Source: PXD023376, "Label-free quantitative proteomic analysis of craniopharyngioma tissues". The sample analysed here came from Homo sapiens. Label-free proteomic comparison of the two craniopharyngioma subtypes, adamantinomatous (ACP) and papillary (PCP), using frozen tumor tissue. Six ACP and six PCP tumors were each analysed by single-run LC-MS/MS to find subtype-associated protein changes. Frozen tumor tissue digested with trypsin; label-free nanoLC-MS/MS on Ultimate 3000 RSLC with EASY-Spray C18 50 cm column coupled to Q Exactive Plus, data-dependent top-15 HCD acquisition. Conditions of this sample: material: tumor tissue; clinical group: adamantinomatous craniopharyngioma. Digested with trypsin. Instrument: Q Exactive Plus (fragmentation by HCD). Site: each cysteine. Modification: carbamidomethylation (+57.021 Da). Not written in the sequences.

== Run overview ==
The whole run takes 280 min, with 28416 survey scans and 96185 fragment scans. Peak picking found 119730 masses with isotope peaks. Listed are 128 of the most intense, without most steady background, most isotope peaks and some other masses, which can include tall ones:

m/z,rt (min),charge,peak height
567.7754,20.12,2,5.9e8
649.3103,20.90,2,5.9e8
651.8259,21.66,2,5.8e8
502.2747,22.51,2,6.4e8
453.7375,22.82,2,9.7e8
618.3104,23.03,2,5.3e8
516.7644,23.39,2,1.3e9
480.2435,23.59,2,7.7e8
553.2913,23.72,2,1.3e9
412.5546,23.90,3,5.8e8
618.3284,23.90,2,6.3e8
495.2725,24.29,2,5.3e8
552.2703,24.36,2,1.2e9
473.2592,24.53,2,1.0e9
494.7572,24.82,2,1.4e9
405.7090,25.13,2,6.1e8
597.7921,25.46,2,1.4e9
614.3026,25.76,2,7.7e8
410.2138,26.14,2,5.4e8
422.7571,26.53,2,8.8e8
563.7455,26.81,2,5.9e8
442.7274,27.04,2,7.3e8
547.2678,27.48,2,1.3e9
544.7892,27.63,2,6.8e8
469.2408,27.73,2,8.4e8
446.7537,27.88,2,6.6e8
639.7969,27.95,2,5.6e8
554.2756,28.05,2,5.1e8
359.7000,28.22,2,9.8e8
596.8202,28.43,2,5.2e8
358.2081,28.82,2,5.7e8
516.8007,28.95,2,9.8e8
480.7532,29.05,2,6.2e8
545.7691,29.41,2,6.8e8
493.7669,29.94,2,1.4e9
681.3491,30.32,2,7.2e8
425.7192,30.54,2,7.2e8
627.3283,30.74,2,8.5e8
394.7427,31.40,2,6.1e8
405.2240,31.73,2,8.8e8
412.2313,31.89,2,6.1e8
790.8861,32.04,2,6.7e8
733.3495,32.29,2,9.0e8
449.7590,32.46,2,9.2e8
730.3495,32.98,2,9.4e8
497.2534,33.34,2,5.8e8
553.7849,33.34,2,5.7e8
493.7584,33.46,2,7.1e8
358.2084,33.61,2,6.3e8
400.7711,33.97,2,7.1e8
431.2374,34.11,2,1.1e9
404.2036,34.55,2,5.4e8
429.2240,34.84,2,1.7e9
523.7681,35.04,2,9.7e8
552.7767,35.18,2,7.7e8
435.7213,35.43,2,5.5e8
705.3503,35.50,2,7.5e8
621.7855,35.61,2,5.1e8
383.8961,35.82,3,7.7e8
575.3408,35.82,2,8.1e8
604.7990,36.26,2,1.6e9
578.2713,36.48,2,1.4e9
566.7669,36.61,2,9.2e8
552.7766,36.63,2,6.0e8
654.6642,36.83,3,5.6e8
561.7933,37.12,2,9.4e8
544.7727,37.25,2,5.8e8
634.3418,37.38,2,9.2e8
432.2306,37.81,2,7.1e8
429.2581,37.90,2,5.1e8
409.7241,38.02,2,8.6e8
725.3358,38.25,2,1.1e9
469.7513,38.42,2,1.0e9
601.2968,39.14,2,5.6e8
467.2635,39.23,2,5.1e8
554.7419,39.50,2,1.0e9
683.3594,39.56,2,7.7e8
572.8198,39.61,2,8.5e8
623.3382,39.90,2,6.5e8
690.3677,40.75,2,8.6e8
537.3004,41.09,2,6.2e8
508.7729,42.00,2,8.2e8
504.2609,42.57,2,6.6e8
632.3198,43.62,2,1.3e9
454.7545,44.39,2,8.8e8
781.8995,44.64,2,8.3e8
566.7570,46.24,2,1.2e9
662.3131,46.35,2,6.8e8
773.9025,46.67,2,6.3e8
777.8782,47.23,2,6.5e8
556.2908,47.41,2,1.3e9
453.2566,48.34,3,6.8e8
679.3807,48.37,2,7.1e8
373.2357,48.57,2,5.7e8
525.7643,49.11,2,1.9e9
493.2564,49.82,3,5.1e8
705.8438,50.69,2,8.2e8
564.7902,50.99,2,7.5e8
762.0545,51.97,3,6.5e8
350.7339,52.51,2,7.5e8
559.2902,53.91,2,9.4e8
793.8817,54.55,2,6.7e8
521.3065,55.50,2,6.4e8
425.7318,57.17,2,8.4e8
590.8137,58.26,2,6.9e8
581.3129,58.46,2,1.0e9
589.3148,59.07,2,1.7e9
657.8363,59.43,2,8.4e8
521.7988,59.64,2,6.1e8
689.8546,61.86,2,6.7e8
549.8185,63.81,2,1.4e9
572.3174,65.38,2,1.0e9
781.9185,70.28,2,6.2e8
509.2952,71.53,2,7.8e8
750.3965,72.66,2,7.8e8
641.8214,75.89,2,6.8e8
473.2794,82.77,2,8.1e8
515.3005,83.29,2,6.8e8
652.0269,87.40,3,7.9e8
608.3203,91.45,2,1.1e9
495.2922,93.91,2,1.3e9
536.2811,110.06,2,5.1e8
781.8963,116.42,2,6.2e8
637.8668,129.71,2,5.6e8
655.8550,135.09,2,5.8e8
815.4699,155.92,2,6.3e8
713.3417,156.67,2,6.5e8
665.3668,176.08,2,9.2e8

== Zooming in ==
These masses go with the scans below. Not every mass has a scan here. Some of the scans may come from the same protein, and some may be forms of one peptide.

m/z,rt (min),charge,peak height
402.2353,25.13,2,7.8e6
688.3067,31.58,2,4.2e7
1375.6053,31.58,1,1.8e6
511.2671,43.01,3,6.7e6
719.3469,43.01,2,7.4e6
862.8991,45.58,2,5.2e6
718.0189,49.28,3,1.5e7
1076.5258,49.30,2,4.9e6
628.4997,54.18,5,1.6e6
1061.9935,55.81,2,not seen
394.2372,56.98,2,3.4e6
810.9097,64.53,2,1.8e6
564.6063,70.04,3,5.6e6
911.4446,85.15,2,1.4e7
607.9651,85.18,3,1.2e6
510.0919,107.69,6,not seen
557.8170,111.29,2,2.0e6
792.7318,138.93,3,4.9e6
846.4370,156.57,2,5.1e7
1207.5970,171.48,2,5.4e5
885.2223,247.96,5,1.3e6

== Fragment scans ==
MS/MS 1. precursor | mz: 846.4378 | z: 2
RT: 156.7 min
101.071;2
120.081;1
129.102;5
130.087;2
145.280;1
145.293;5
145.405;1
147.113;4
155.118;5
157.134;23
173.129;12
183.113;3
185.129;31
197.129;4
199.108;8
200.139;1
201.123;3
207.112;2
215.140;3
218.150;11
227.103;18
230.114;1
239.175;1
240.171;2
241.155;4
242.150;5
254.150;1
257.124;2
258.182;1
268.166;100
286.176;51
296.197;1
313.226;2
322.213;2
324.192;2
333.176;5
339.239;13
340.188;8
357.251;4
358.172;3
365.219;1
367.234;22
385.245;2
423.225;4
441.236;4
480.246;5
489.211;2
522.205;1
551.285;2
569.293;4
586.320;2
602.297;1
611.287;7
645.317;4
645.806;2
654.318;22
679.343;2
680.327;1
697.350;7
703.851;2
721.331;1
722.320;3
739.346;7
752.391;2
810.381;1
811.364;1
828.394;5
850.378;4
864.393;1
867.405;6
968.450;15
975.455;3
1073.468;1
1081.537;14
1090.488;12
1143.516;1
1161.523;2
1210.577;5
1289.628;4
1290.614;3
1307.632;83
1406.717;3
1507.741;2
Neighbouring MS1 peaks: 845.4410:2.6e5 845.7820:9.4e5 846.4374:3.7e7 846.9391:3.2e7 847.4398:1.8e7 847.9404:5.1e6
Hits:
1. ALTVPELTQQMFDAK (prob. 0.99)
From: Tubulin beta-4B chain (TUBB4B, P68371) (or a close relative)
Peak assignments: 147.113 is y1, 218.150 is y2, 333.176 is y3, 480.246 is y4, 611.287 is y5, 739.346 is y6, 867.405 is y7, 968.450 is y8, 1081.537 is y9, 1210.577 is y10, 1307.632 is y11, 654.318 is y11^2, 703.851 is y12^2, 1507.741 is y13, 185.129 is b2, 286.176 is b3, 385.245 is b4, 129.102 is y1-H2O, 130.087 is y1-NH3, 200.139 is y2-H2O, 201.123 is y2-NH3, 721.331 is y6-H2O, 722.320 is y6-NH3, 850.378 is y7-NH3, 1289.628 is y11-H2O, 1290.614 is y11-NH3, 645.317 is y11-H2O^2, 645.806 is y11-NH3^2, 268.166 is b3-H2O, 367.234 is b4-H2O, 157.134 is a2, 258.182 is a3, 357.251 is a4, 197.129 is VP internal, 199.108 is PE-CO internal, 215.140 is LT internal, 227.103 is PE internal, 230.114 is TQ internal, 257.124 is QQ internal, 340.188 is PEL internal, 358.172 is TQQ internal, 441.236 is PELT internal, 489.211 is TQQM internal, 522.205 is QMFD internal, 569.293 is PELTQ internal, 697.350 is PELTQQ internal, 101.071 is imm(Q), 120.081 is imm(F)

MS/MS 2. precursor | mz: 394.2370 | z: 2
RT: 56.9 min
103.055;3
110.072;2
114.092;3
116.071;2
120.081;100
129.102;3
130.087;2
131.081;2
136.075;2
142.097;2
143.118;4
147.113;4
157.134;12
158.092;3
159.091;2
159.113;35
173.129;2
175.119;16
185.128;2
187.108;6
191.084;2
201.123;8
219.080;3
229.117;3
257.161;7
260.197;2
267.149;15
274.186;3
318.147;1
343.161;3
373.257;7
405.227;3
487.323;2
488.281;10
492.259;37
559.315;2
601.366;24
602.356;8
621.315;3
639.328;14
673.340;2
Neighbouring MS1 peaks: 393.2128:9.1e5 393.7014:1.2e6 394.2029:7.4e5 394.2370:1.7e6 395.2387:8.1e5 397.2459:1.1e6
Hits:
1. SVLNNLK (prob. 0.90)
From: General transcription factor IIE subunit 1 (GTF2E1, P29083)
Peak assignments: 147.113 is y1, 260.197 is y2, 488.281 is y4, 601.366 is y5, 187.108 is b2, 129.102 is y1-H2O, 130.087 is y1-NH3, 159.113 is a2

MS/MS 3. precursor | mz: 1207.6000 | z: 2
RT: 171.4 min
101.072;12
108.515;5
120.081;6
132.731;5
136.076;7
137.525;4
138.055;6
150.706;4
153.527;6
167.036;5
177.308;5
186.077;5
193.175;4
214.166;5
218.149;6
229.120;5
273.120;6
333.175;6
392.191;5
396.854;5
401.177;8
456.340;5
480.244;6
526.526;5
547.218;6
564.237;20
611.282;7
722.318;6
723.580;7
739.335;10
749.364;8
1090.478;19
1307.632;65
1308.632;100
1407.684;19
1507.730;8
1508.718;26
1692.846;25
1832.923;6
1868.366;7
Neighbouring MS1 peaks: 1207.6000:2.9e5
Hits:
1. GSQQYRALTVPELTQ[Deamidated]QMFDAK picked at isotope +2 (prob. 0.65)
2. GSQQYRALTVPELTQQMFDAK picked at isotope +3 (prob. 0.20)
The extra dalton could be deamidation or an isotope peak.
From: Tubulin beta-4B chain (TUBB4B, P68371) (or a close relative)
Peak assignments under the best match: 218.149 is y2, 333.175 is y3, 480.244 is y4, 611.282 is y5, 739.335 is y6, 1407.684 is y12, 1508.718 is y13, 1692.846 is y15, 273.120 is b3, 401.177 is b4, 564.237 is b5, 722.318 is y6-NH3, 547.218 is b5-NH3, 101.072 is imm(Q), 120.081 is imm(F), 136.076 is imm(Y)

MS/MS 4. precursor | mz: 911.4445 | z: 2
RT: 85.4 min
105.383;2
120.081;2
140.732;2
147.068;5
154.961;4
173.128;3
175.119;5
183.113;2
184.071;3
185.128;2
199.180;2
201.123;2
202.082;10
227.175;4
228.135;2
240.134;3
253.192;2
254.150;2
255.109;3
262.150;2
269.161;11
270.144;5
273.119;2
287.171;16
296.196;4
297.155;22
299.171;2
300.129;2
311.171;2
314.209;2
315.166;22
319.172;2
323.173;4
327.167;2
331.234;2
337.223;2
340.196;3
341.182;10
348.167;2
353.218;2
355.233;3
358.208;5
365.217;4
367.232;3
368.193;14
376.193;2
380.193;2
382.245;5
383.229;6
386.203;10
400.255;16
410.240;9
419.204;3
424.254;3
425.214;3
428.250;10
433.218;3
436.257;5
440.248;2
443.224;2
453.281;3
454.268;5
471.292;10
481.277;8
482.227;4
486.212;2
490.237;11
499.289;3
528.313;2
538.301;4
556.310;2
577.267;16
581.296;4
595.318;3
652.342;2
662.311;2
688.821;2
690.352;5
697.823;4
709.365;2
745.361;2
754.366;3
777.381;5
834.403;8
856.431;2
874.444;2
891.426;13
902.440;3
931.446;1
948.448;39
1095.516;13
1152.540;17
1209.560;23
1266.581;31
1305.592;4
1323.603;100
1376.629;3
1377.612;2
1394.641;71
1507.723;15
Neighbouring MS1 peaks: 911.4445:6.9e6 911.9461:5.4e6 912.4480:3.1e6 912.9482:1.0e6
Hits:
1. GGSLLAGGGGFGGGSLSGGGGSR (prob. 0.99)
From: Keratin, type I cytoskeletal 15 (KRT15, P19012) (or a close relative)
Peak assignments: 175.119 is y1, 262.150 is y2, 319.172 is y3, 376.193 is y4, 433.218 is y5, 490.237 is y6, 577.267 is y7, 690.352 is y8, 777.381 is y9, 834.403 is y10, 891.426 is y11, 948.448 is y12, 1095.516 is y13, 1152.540 is y14, 1209.560 is y15, 1266.581 is y16, 1323.603 is y17, 662.311 is y17^2, 1394.641 is y18, 697.823 is y18^2, 1507.723 is y19, 754.366 is y19^2, 202.082 is b3, 315.166 is b4, 428.250 is b5, 499.289 is b6, 556.310 is b7, 874.444 is b11, 1305.592 is y17-H2O, 1376.629 is y18-H2O, 1377.612 is y18-NH3, 688.821 is y18-H2O^2, 745.361 is y19-H2O^2, 184.071 is b3-H2O, 297.155 is b4-H2O, 410.240 is b5-H2O, 481.277 is b6-H2O, 538.301 is b7-H2O, 595.318 is b8-H2O, 652.342 is b9-H2O, 709.365 is b10-H2O, 856.431 is b11-H2O, 287.171 is a4, 400.255 is a5, 471.292 is a6, 528.313 is a7, 902.440 is parent-H2O^2, 173.128 is SL-CO internal, 183.113 is SL-H2O internal, 185.128 is LA internal, 199.180 is LL-CO internal, 201.123 is SL internal, 227.175 is LL internal, 296.196 is SLL-H2O internal, 299.171 is LAGG internal, 314.209 is SLL internal, 355.233 is LLAG internal, 120.081 is imm(F)

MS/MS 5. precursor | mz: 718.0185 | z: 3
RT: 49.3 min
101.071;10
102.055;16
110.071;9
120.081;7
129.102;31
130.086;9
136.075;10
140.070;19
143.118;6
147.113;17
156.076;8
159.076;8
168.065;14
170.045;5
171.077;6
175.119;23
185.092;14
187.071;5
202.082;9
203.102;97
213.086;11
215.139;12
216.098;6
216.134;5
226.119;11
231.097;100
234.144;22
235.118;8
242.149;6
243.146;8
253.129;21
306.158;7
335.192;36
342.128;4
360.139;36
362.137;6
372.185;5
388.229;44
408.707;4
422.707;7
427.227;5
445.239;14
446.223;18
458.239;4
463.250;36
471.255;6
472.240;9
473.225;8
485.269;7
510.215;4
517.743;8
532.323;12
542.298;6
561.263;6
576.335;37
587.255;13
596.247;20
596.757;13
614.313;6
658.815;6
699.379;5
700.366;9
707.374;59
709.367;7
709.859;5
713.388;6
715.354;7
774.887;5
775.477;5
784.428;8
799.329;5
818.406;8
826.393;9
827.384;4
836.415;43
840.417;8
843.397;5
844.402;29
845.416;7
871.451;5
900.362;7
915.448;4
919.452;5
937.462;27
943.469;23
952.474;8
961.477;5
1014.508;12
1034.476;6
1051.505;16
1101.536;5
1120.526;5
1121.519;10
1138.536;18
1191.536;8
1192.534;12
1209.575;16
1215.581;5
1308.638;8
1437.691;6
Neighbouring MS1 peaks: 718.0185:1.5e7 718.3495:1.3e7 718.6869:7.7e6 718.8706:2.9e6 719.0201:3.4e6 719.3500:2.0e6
Hits:
1. TEELNKEVASNTEMIQTSK (prob. 0.99)
From: Keratin, type I cytoskeletal 15 (KRT15, P19012) (or a close relative)
Peak assignments: 147.113 is y1, 234.144 is y2, 335.192 is y3, 463.250 is y4, 576.335 is y5, 707.374 is y6, 836.415 is y7, 937.462 is y8, 1051.505 is y9, 1138.536 is y10, 1209.575 is y11, 1308.638 is y12, 1437.691 is y13, 840.417 is y15^2, 961.477 is y17^2, 231.097 is b2, 360.139 is b3, 473.225 is b4, 715.354 is b6, 844.402 is b7, 422.707 is b7^2, 943.469 is b8, 472.240 is b8^2, 1014.508 is b9, 1101.536 is b10, 1215.581 is b11, 658.815 is b12^2, 129.102 is y1-H2O, 130.086 is y1-NH3, 216.134 is y2-H2O, 445.239 is y4-H2O, 446.223 is y4-NH3, 818.406 is y7-H2O, 919.452 is y8-H2O, 1034.476 is y9-NH3, 517.743 is y9-NH3^2, 1120.526 is y10-H2O, 1121.519 is y10-NH3, 561.263 is y10-NH3^2, 774.887 is y14-NH3^2, 952.474 is y17-H2O^2, 213.086 is b2-H2O, 342.128 is b3-H2O, 826.393 is b7-H2O, 827.384 is b7-NH3, 203.102 is a2, 159.076 is AS internal, 202.082 is SN internal, 216.098 is NT internal, 242.149 is IQ internal, 243.146 is NK internal, 362.137 is TEM internal, 372.185 is NKE internal, 471.255 is NKEV internal, 485.269 is ELNK internal, 101.071 is imm(Q), 102.055 is imm(E)

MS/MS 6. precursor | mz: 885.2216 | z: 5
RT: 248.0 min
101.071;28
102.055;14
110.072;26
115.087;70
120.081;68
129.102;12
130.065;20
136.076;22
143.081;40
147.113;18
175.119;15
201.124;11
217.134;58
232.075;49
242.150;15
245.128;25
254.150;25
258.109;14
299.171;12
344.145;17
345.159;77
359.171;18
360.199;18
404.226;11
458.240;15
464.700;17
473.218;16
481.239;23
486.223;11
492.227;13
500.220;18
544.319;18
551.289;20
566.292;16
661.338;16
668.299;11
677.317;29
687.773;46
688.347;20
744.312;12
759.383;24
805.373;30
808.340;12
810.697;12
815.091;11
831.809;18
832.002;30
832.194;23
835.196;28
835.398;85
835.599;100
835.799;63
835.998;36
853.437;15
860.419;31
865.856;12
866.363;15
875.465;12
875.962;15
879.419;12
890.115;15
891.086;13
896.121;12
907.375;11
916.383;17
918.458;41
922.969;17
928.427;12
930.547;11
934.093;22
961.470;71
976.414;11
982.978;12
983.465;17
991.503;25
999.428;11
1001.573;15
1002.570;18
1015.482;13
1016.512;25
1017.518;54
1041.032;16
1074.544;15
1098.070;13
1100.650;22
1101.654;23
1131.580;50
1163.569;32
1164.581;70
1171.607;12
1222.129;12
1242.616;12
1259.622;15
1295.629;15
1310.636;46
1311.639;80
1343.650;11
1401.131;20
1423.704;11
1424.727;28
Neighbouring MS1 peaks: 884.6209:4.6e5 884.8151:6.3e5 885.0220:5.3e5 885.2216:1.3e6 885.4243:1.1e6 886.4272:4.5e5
Hits:
1. AAPFNNWMEGAMEDLQDMFIVHSIEEIQSLITAHEQFK picked at isotope +2 (prob. 0.45)
2. AAPFN[Deamidated]NWMEGAMEDLQDMFIVHSIEEIQSLITAHEQFK picked at isotope +1 (prob. 0.05)
3. AAPFNN[Deamidated]WMEGAMEDLQDMFIVHSIEEIQSLITAHEQFK picked at isotope +1 (prob. 0.05)
The extra dalton could be deamidation or an isotope peak.
From: Alpha-actinin-2 (ACTN2, P35609), if the peptide is right
Peak assignments under the best match: 147.113 is y1, 551.289 is y4, 688.347 is y5, 759.383 is y6, 860.419 is y7, 1163.569 is y30^3, 143.081 is b2, 129.102 is y1-H2O, 115.087 is a2, 101.071 is imm(Q), 102.055 is imm(E), 110.072 is imm(H), 120.081 is imm(F)

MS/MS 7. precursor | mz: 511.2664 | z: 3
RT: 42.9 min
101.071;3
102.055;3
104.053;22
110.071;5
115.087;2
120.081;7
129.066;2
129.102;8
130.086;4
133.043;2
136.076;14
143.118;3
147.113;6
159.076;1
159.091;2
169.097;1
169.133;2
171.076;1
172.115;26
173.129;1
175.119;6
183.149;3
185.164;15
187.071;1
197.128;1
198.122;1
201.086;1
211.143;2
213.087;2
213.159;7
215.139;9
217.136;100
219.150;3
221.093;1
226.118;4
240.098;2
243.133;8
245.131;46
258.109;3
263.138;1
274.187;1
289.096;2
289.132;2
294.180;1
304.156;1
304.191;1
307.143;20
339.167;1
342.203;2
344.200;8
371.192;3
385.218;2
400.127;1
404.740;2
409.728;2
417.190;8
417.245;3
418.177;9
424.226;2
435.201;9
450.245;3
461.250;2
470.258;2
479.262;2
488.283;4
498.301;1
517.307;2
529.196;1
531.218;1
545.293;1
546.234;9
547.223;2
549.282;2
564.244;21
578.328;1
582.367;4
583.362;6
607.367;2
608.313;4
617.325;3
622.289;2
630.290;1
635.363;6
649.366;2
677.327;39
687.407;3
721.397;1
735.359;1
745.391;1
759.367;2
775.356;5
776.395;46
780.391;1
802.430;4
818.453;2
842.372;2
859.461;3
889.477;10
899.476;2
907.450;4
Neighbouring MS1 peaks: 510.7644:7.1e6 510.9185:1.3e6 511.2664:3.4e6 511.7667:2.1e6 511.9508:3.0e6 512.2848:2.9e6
Hits:
1. QEVLEKQIECQK (prob. 0.65)
2. QEVLEKQIEQCK (prob. 0.35)
These differ by one swap of neighbours.
From: RNA-binding protein 27 (RBM27, Q9P2N5), if the peptide is right
Peak assignments under the best match: 147.113 is y1, 435.201 is y3, 564.244 is y4, 677.327 is y5, 339.167 is y5^2, 258.109 is b2, 470.258 is b4, 129.102 is y1-H2O, 130.086 is y1-NH3, 417.190 is y3-H2O, 418.177 is y3-NH3, 546.234 is y4-H2O, 240.098 is b2-H2O, 101.071 is a1, 102.055 is imm(E), 133.043 is imm(C(cam))

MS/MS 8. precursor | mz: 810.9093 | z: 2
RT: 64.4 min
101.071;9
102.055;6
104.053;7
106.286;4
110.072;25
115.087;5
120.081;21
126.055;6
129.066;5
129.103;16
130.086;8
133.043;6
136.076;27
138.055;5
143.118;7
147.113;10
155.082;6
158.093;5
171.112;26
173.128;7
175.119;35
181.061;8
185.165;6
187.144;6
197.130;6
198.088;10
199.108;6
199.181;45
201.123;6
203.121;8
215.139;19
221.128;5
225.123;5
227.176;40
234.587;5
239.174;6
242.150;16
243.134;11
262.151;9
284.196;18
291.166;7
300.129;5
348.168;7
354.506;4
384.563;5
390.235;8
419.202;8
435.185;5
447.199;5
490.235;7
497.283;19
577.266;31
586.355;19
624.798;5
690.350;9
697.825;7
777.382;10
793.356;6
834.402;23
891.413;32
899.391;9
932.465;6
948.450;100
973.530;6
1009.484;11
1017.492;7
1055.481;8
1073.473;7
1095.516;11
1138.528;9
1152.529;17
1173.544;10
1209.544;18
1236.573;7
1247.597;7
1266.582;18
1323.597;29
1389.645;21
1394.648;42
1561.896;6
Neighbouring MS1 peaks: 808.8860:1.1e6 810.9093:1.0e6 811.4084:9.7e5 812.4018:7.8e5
Against scan 4, the neutral mass is about 201.07 Da lighter. The peaks in common include scan 4's y12, y13, y14, y15, y16, y17, y18 and y18^2. Moved by the same mass: that scan's b5 to 227.176 (b2 here).
Hits:
1. LLAGGGGFGGGSLSGGGGSR (prob. 0.99)
From: Keratin, type I cytoskeletal 15 (KRT15, P19012) (or a close relative)
Peak assignments: 175.119 is y1, 262.151 is y2, 490.235 is y6, 577.266 is y7, 690.350 is y8, 777.382 is y9, 834.402 is y10, 891.413 is y11, 948.450 is y12, 1095.516 is y13, 1152.529 is y14, 1209.544 is y15, 1266.582 is y16, 1323.597 is y17, 1394.648 is y18, 697.825 is y18^2, 227.176 is b2, 158.093 is y1-NH3, 624.798 is y16-H2O^2, 199.181 is a2, 101.071 is AG-CO internal, 129.066 is AG internal, 173.128 is SL-CO internal, 201.123 is SL internal, 242.150 is LAG internal, 120.081 is imm(F)

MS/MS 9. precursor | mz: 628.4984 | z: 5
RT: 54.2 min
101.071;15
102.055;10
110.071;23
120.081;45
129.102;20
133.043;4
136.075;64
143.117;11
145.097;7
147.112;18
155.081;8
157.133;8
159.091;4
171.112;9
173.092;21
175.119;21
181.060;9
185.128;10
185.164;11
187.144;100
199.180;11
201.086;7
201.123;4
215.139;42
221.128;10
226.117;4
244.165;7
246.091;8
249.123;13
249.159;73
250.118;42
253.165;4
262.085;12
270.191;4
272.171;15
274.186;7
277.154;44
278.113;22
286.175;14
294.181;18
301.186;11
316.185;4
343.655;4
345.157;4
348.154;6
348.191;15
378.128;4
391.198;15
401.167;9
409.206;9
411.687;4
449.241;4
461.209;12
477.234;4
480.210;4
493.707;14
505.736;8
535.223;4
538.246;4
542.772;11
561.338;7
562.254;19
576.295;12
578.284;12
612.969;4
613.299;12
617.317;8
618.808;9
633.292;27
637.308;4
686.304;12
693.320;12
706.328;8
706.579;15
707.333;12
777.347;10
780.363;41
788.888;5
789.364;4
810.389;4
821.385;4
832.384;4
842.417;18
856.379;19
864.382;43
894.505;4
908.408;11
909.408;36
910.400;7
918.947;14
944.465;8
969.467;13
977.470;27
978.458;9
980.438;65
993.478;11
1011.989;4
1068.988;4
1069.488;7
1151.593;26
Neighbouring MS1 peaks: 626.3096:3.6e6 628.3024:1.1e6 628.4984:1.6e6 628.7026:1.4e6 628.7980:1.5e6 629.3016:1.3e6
Hits:
1. TLTPGGHAEHDGQPYCHKPCYGILFGPK picked at isotope +1 (prob. 0.45)
2. TLTPGGHAEHDGQ[Deamidated]PYCHKPCYGILFGPK (prob. 0.40)
The extra dalton could be deamidation or an isotope peak.
From: Cysteine-rich protein 2 (CRIP2, P52943)
Peak assignments under the best match: 147.112 is y1, 244.165 is y2, 301.186 is y3, 561.338 is y5, 894.505 is y8, 1151.593 is y10, 576.295 is y10^2, 788.888 is y13^2, 918.947 is y15^2, 612.969 is y15^3, 215.139 is b2, 316.185 is b3, 129.102 is y1-H2O, 187.144 is a2, 686.304 is PYCHK internal, 101.071 is imm(Q), 102.055 is imm(E), 110.071 is imm(H), 120.081 is imm(F), 133.043 is imm(C(cam)), 136.075 is imm(Y), 613.299 is y15^3 13C

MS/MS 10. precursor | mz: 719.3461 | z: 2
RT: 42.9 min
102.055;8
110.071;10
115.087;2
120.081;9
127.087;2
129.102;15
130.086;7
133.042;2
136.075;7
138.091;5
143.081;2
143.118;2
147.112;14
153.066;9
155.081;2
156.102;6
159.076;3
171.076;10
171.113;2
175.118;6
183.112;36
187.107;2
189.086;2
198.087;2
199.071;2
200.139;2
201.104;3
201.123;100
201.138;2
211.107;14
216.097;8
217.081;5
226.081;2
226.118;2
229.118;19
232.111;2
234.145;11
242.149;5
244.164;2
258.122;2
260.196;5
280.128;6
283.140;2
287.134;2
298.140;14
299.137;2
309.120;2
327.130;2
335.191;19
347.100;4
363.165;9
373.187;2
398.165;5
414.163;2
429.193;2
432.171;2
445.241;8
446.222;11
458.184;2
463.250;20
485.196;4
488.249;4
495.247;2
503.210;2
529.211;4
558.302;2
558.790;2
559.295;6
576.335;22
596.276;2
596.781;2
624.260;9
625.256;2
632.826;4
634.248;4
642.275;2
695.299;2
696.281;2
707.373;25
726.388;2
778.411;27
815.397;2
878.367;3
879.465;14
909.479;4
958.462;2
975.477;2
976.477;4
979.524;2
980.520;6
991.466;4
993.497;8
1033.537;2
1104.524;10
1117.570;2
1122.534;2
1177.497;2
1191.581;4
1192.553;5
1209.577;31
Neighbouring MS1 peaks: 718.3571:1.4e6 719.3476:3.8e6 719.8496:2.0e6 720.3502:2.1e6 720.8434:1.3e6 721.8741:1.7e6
Against scan 5, this peptide measures about 714.36 Da lighter. Shared peaks include that scan's y1, y2, y3, y4, y5, y6 and y11. Shifted by that mass: scan 5's b8 to 229.118 (b2 here).
Hits:
1. EVASNTEMIQTSK (prob. 0.98)
From: Keratin, type I cytoskeletal 15 (KRT15, P19012) (or a close relative)
Peak assignments: 147.112 is y1, 234.145 is y2, 335.191 is y3, 463.250 is y4, 576.335 is y5, 707.373 is y6, 1209.577 is y11, 229.118 is b2, 129.102 is y1-H2O, 130.086 is y1-NH3, 445.241 is y4-H2O, 446.222 is y4-NH3, 1192.553 is y11-NH3, 596.781 is y11-NH3^2, 211.107 is b2-H2O, 102.055 is a1, 201.123 is a2, 143.118 is VA-CO internal, 159.076 is AS internal, 171.076 is TS-H2O internal, 171.113 is VA internal, 189.086 is TS internal, 198.087 is NT-H2O internal, 216.097 is NT internal, 242.149 is IQ internal, 373.187 is MIQ internal, 432.171 is SNTE internal

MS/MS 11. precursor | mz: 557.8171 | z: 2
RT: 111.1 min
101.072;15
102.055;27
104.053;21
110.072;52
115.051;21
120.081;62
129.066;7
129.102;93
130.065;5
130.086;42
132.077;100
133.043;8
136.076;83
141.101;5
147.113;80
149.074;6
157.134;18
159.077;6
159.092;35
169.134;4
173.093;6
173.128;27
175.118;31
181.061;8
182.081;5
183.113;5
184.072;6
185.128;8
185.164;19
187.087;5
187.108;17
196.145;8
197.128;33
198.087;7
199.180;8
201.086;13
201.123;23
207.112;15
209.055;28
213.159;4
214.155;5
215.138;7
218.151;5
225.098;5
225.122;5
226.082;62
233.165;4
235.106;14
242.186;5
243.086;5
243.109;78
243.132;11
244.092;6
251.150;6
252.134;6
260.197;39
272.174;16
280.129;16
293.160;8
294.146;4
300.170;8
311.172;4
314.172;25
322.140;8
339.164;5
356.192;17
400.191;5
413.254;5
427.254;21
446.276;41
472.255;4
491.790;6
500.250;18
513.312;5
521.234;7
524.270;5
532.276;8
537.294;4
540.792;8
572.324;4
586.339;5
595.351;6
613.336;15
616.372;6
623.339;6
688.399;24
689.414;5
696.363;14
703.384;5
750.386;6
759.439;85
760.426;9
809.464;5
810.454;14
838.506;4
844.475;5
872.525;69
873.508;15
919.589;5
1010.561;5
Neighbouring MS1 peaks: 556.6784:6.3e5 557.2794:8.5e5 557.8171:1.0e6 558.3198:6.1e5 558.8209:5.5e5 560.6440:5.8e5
Hits:
1. NQLAELWLK (prob. 0.99)
From: Myoferlin (MYOF, Q9NZM1)
Peak assignments: 147.113 is y1, 260.197 is y2, 446.276 is y3, 688.399 is y5, 759.439 is y6, 872.525 is y7, 243.109 is b2, 356.192 is b3, 129.102 is y1-H2O, 130.086 is y1-NH3, 242.186 is y2-H2O, 491.790 is y8-H2O^2, 225.098 is b2-H2O, 226.082 is b2-NH3, 339.164 is b3-NH3, 314.172 is LAE internal, 413.254 is LWL internal, 427.254 is LAEL internal, 500.250 is AELW internal, 101.072 is imm(Q), 102.055 is imm(E), 159.092 is imm(W)

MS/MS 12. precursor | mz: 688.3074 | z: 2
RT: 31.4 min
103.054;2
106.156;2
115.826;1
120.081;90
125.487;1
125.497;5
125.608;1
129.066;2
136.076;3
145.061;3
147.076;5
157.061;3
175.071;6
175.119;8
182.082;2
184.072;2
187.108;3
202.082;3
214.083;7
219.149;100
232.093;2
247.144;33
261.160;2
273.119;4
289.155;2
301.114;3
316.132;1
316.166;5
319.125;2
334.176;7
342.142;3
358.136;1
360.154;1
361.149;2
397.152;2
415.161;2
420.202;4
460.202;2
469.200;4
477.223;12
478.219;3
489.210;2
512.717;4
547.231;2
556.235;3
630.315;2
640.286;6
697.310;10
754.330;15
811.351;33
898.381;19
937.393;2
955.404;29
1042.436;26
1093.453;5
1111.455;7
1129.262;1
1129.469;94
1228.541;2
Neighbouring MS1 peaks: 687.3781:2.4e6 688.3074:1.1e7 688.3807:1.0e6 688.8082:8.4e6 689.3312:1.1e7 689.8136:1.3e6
Hits:
1. FVSSGSGGGYGGGMR (prob. 0.99)
From: Keratin, type I cytoskeletal 15 (KRT15, P19012) (or a close relative)
Peak assignments: 175.119 is y1, 420.202 is y4, 477.223 is y5, 640.286 is y6, 697.310 is y7, 754.330 is y8, 811.351 is y9, 898.381 is y10, 955.404 is y11, 1042.436 is y12, 1129.469 is y13, 1228.541 is y14, 247.144 is b2, 334.176 is b3, 937.393 is y11-H2O, 469.200 is y11-H2O^2, 512.717 is y12-H2O^2, 1111.455 is y13-H2O, 556.235 is y13-H2O^2, 316.166 is b3-H2O, 219.149 is a2, 145.061 is SG internal, 147.076 is SS-CO internal, 157.061 is SS-H2O internal, 175.071 is SS internal, 184.072 is GSG-H2O internal, 187.108 is VS internal, 202.082 is GSG internal, 214.083 is SSG-H2O internal, 232.093 is SSG internal, 319.125 is SSGS internal, 120.081 is imm(F), 136.076 is imm(Y)

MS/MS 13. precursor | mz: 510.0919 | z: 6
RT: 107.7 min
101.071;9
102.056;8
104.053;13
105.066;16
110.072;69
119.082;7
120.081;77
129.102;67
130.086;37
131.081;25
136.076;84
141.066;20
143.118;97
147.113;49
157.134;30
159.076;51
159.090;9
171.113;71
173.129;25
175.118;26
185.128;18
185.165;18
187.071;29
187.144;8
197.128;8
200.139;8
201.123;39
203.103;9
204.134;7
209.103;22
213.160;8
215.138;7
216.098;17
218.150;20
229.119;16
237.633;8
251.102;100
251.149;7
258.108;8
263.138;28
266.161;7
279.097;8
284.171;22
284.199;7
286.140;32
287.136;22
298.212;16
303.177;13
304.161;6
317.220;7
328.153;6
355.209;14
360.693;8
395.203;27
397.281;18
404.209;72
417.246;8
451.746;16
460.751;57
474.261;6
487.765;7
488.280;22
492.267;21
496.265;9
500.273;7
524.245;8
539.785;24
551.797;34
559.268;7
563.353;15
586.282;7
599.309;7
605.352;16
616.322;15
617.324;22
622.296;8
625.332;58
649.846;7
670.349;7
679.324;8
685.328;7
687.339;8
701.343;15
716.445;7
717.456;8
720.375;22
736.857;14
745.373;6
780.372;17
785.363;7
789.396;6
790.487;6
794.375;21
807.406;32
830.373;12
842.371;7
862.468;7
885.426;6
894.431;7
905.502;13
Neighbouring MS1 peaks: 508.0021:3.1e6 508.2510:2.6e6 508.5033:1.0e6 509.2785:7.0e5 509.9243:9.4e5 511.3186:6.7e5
Hits: unidentified

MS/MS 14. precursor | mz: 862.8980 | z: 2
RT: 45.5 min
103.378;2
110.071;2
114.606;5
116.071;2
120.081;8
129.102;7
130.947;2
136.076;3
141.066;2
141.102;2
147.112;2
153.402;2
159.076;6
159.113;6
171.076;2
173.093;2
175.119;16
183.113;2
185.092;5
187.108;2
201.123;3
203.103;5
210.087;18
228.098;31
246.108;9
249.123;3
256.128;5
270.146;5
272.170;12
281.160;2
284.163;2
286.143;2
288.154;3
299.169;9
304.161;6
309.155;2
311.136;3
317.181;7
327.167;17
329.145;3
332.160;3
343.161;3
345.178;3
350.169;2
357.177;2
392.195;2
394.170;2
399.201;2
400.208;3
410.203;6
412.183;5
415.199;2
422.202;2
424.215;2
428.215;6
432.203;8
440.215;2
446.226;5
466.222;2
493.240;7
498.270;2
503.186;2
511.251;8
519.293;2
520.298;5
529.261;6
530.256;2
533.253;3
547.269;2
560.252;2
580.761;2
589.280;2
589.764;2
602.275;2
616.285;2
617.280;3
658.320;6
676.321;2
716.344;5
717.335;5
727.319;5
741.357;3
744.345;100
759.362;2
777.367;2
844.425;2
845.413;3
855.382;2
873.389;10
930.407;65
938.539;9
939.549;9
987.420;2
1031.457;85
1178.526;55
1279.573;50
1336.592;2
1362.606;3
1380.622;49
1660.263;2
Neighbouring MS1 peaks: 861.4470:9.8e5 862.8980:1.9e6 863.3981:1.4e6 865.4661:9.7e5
Hits:
1. ASSVTTFTGEPNTCPR (prob. 0.99)
From: Cysteine-rich protein 2 (CRIP2, P52943)
Peak assignments: 175.119 is y1, 272.170 is y2, 432.203 is y3, 533.253 is y4, 744.345 is y6, 873.389 is y7, 930.407 is y8, 1031.457 is y9, 1178.526 is y10, 589.764 is y10^2, 1279.573 is y11, 1380.622 is y12, 159.076 is b2, 246.108 is b3, 345.178 is b4, 446.226 is b5, 547.269 is b6, 727.319 is y6-NH3, 855.382 is y7-H2O, 580.761 is y10-H2O^2, 1362.606 is y12-H2O, 141.066 is b2-H2O, 228.098 is b3-H2O, 327.167 is b4-H2O, 428.215 is b5-H2O, 529.261 is b6-H2O, 317.181 is a4, 159.113 is SV-CO internal, 183.113 is VT-H2O internal, 185.092 is TT-H2O internal, 187.108 is SV internal, 201.123 is VT internal, 203.103 is TT internal, 249.123 is TF internal, 270.146 is SVT-H2O internal, 288.154 is SVT internal, 332.160 is TTF-H2O internal, 350.169 is TTF internal, 120.081 is imm(F)

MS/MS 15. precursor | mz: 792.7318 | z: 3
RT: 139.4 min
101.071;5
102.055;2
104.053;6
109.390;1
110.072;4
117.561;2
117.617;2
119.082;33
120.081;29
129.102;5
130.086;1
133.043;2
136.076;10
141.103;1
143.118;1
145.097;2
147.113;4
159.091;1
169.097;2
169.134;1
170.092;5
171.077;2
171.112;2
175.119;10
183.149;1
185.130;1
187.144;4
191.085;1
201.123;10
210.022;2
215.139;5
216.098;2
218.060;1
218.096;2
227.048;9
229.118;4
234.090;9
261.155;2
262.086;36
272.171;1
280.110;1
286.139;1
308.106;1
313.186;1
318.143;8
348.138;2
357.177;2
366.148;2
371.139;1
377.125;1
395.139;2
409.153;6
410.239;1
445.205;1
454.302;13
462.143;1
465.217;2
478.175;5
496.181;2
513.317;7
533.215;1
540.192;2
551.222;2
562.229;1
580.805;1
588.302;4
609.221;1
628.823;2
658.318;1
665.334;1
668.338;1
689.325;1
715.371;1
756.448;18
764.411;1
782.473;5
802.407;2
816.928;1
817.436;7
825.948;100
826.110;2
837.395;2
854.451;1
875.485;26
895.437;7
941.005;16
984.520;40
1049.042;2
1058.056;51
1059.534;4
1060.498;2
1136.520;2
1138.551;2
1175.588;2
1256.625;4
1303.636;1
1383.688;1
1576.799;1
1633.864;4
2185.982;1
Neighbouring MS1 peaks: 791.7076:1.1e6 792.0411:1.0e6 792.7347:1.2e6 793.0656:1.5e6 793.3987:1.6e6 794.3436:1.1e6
Hits:
1. TCFSMVPALQQELDSRPQLR (prob. 0.90)
From: Isochorismatase domain-containing protein 2 (ISOC2, Q96AB3)
Peak assignments: 175.119 is y1, 513.317 is y4, 756.448 is y6, 825.948 is y14^2, 875.485 is y15^2, 941.005 is y16^2, 984.520 is y17^2, 1058.056 is y18^2, 262.086 is b2, 409.153 is b3, 496.181 is b4, 854.451 is y7-NH3, 1633.864 is y14-NH3, 817.436 is y14-NH3^2, 1049.042 is y18-H2O^2, 478.175 is b4-H2O, 609.221 is b5-H2O, 234.090 is a2, 141.103 is PA-CO internal, 169.097 is PA internal, 185.130 is AL internal, 201.123 is LD-CO internal, 229.118 is LD internal, 280.110 is CF-CO internal, 308.106 is CF internal, 313.186 is ALQ internal, 348.138 is FSM-H2O internal, 366.148 is FSM internal, 377.125 is CFS-H2O internal, 395.139 is CFS internal, 410.239 is PALQ internal, 465.217 is FSMV internal, 101.071 is imm(Q), 102.055 is imm(E), 104.053 is imm(M), 120.081 is imm(F), 133.043 is imm(C(cam))

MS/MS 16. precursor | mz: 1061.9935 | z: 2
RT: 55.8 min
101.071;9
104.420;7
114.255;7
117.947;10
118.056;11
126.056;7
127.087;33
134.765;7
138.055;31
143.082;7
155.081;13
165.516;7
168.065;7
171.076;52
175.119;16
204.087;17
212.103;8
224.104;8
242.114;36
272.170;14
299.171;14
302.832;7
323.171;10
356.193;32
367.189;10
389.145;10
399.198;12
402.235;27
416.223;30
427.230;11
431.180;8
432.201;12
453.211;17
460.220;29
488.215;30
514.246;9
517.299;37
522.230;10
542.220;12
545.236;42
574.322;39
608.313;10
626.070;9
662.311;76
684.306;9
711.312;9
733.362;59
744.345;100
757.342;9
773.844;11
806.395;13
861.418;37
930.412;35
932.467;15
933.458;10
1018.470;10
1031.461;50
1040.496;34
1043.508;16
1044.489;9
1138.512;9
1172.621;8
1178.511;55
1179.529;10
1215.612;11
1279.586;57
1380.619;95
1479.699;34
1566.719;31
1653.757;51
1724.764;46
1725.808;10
Hits:
1. GPSRASSVTTFTGEPNTCPR picked at isotope +1 (prob. 0.90)
From: Cysteine-rich protein 2 (CRIP2, P52943)
Peak assignments: 175.119 is y1, 272.170 is y2, 432.201 is y3, 744.345 is y6, 930.412 is y8, 1031.461 is y9, 1178.511 is y10, 1279.586 is y11, 1380.619 is y12, 1479.699 is y13, 1566.719 is y14, 1653.757 is y15, 1724.764 is y16, 155.081 is b2, 242.114 is b3, 224.104 is b3-H2O, 127.087 is a2, 212.103 is PN internal

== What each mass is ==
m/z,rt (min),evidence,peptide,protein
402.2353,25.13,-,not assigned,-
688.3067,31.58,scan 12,FVSSGSGGGYGGGMR,KRT15 (or a close relative)
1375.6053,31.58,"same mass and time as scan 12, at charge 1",FVSSGSGGGYGGGMR,KRT15 (or a close relative)
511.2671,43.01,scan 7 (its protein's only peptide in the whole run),QEVLEKQIECQK (uncertain),"RBM27, if the peptide is right (rests on one peptide)"
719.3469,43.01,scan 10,EVASNTEMIQTSK,KRT15 (or a close relative)
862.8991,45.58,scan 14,ASSVTTFTGEPNTCPR,CRIP2
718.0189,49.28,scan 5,TEELNKEVASNTEMIQTSK,KRT15 (or a close relative)
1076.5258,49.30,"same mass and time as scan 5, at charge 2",TEELNKEVASNTEMIQTSK,KRT15 (or a close relative)
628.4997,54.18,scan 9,TLTPGGHAEHDGQPYCHKPCYGILFGPK picked at isotope +1 (uncertain),CRIP2
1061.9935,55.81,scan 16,GPSRASSVTTFTGEPNTCPR picked at isotope +1,CRIP2
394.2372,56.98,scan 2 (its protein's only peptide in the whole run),SVLNNLK,GTF2E1 (rests on one peptide)
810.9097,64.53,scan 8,LLAGGGGFGGGSLSGGGGSR,KRT15 (or a close relative)
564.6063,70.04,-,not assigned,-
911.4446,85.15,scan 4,GGSLLAGGGGFGGGSLSGGGGSR,KRT15 (or a close relative)
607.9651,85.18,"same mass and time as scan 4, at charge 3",GGSLLAGGGGFGGGSLSGGGGSR,KRT15 (or a close relative)
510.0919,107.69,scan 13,not assigned,-
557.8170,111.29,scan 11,NQLAELWLK,MYOF
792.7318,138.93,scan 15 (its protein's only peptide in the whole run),TCFSMVPALQQELDSRPQLR,ISOC2 (rests on one peptide)
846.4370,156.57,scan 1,ALTVPELTQQMFDAK,TUBB4B (or a close relative)
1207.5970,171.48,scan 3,GSQQYRALTVPELTQ[Deamidated]QMFDAK picked at isotope +2 (uncertain),TUBB4B (or a close relative)
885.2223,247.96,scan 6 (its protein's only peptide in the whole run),AAPFNNWMEGAMEDLQDMFIVHSIEEIQSLITAHEQFK picked at isotope +2 (only a guess),"ACTN2, if the peptide is right (rests on one peptide)"

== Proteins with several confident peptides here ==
- Scans 1 and 3: 2 peptides of Tubulin beta-4B chain (TUBB4B, P68371). These scans cover residues 277-297 of its 445 residues. Each could also come from a close relative.
- Scans 4, 5, 8, 10 and 12: 5 peptides of Keratin, type I cytoskeletal 15 (KRT15, P19012). These scans cover residues 20-42, 51-65 and 301-319 of its 456 residues.
- Scans 9, 14 and 16: 3 peptides of Cysteine-rich protein 2 (CRIP2, P52943). These scans cover residues 109-128 and 159-186 of its 208 residues.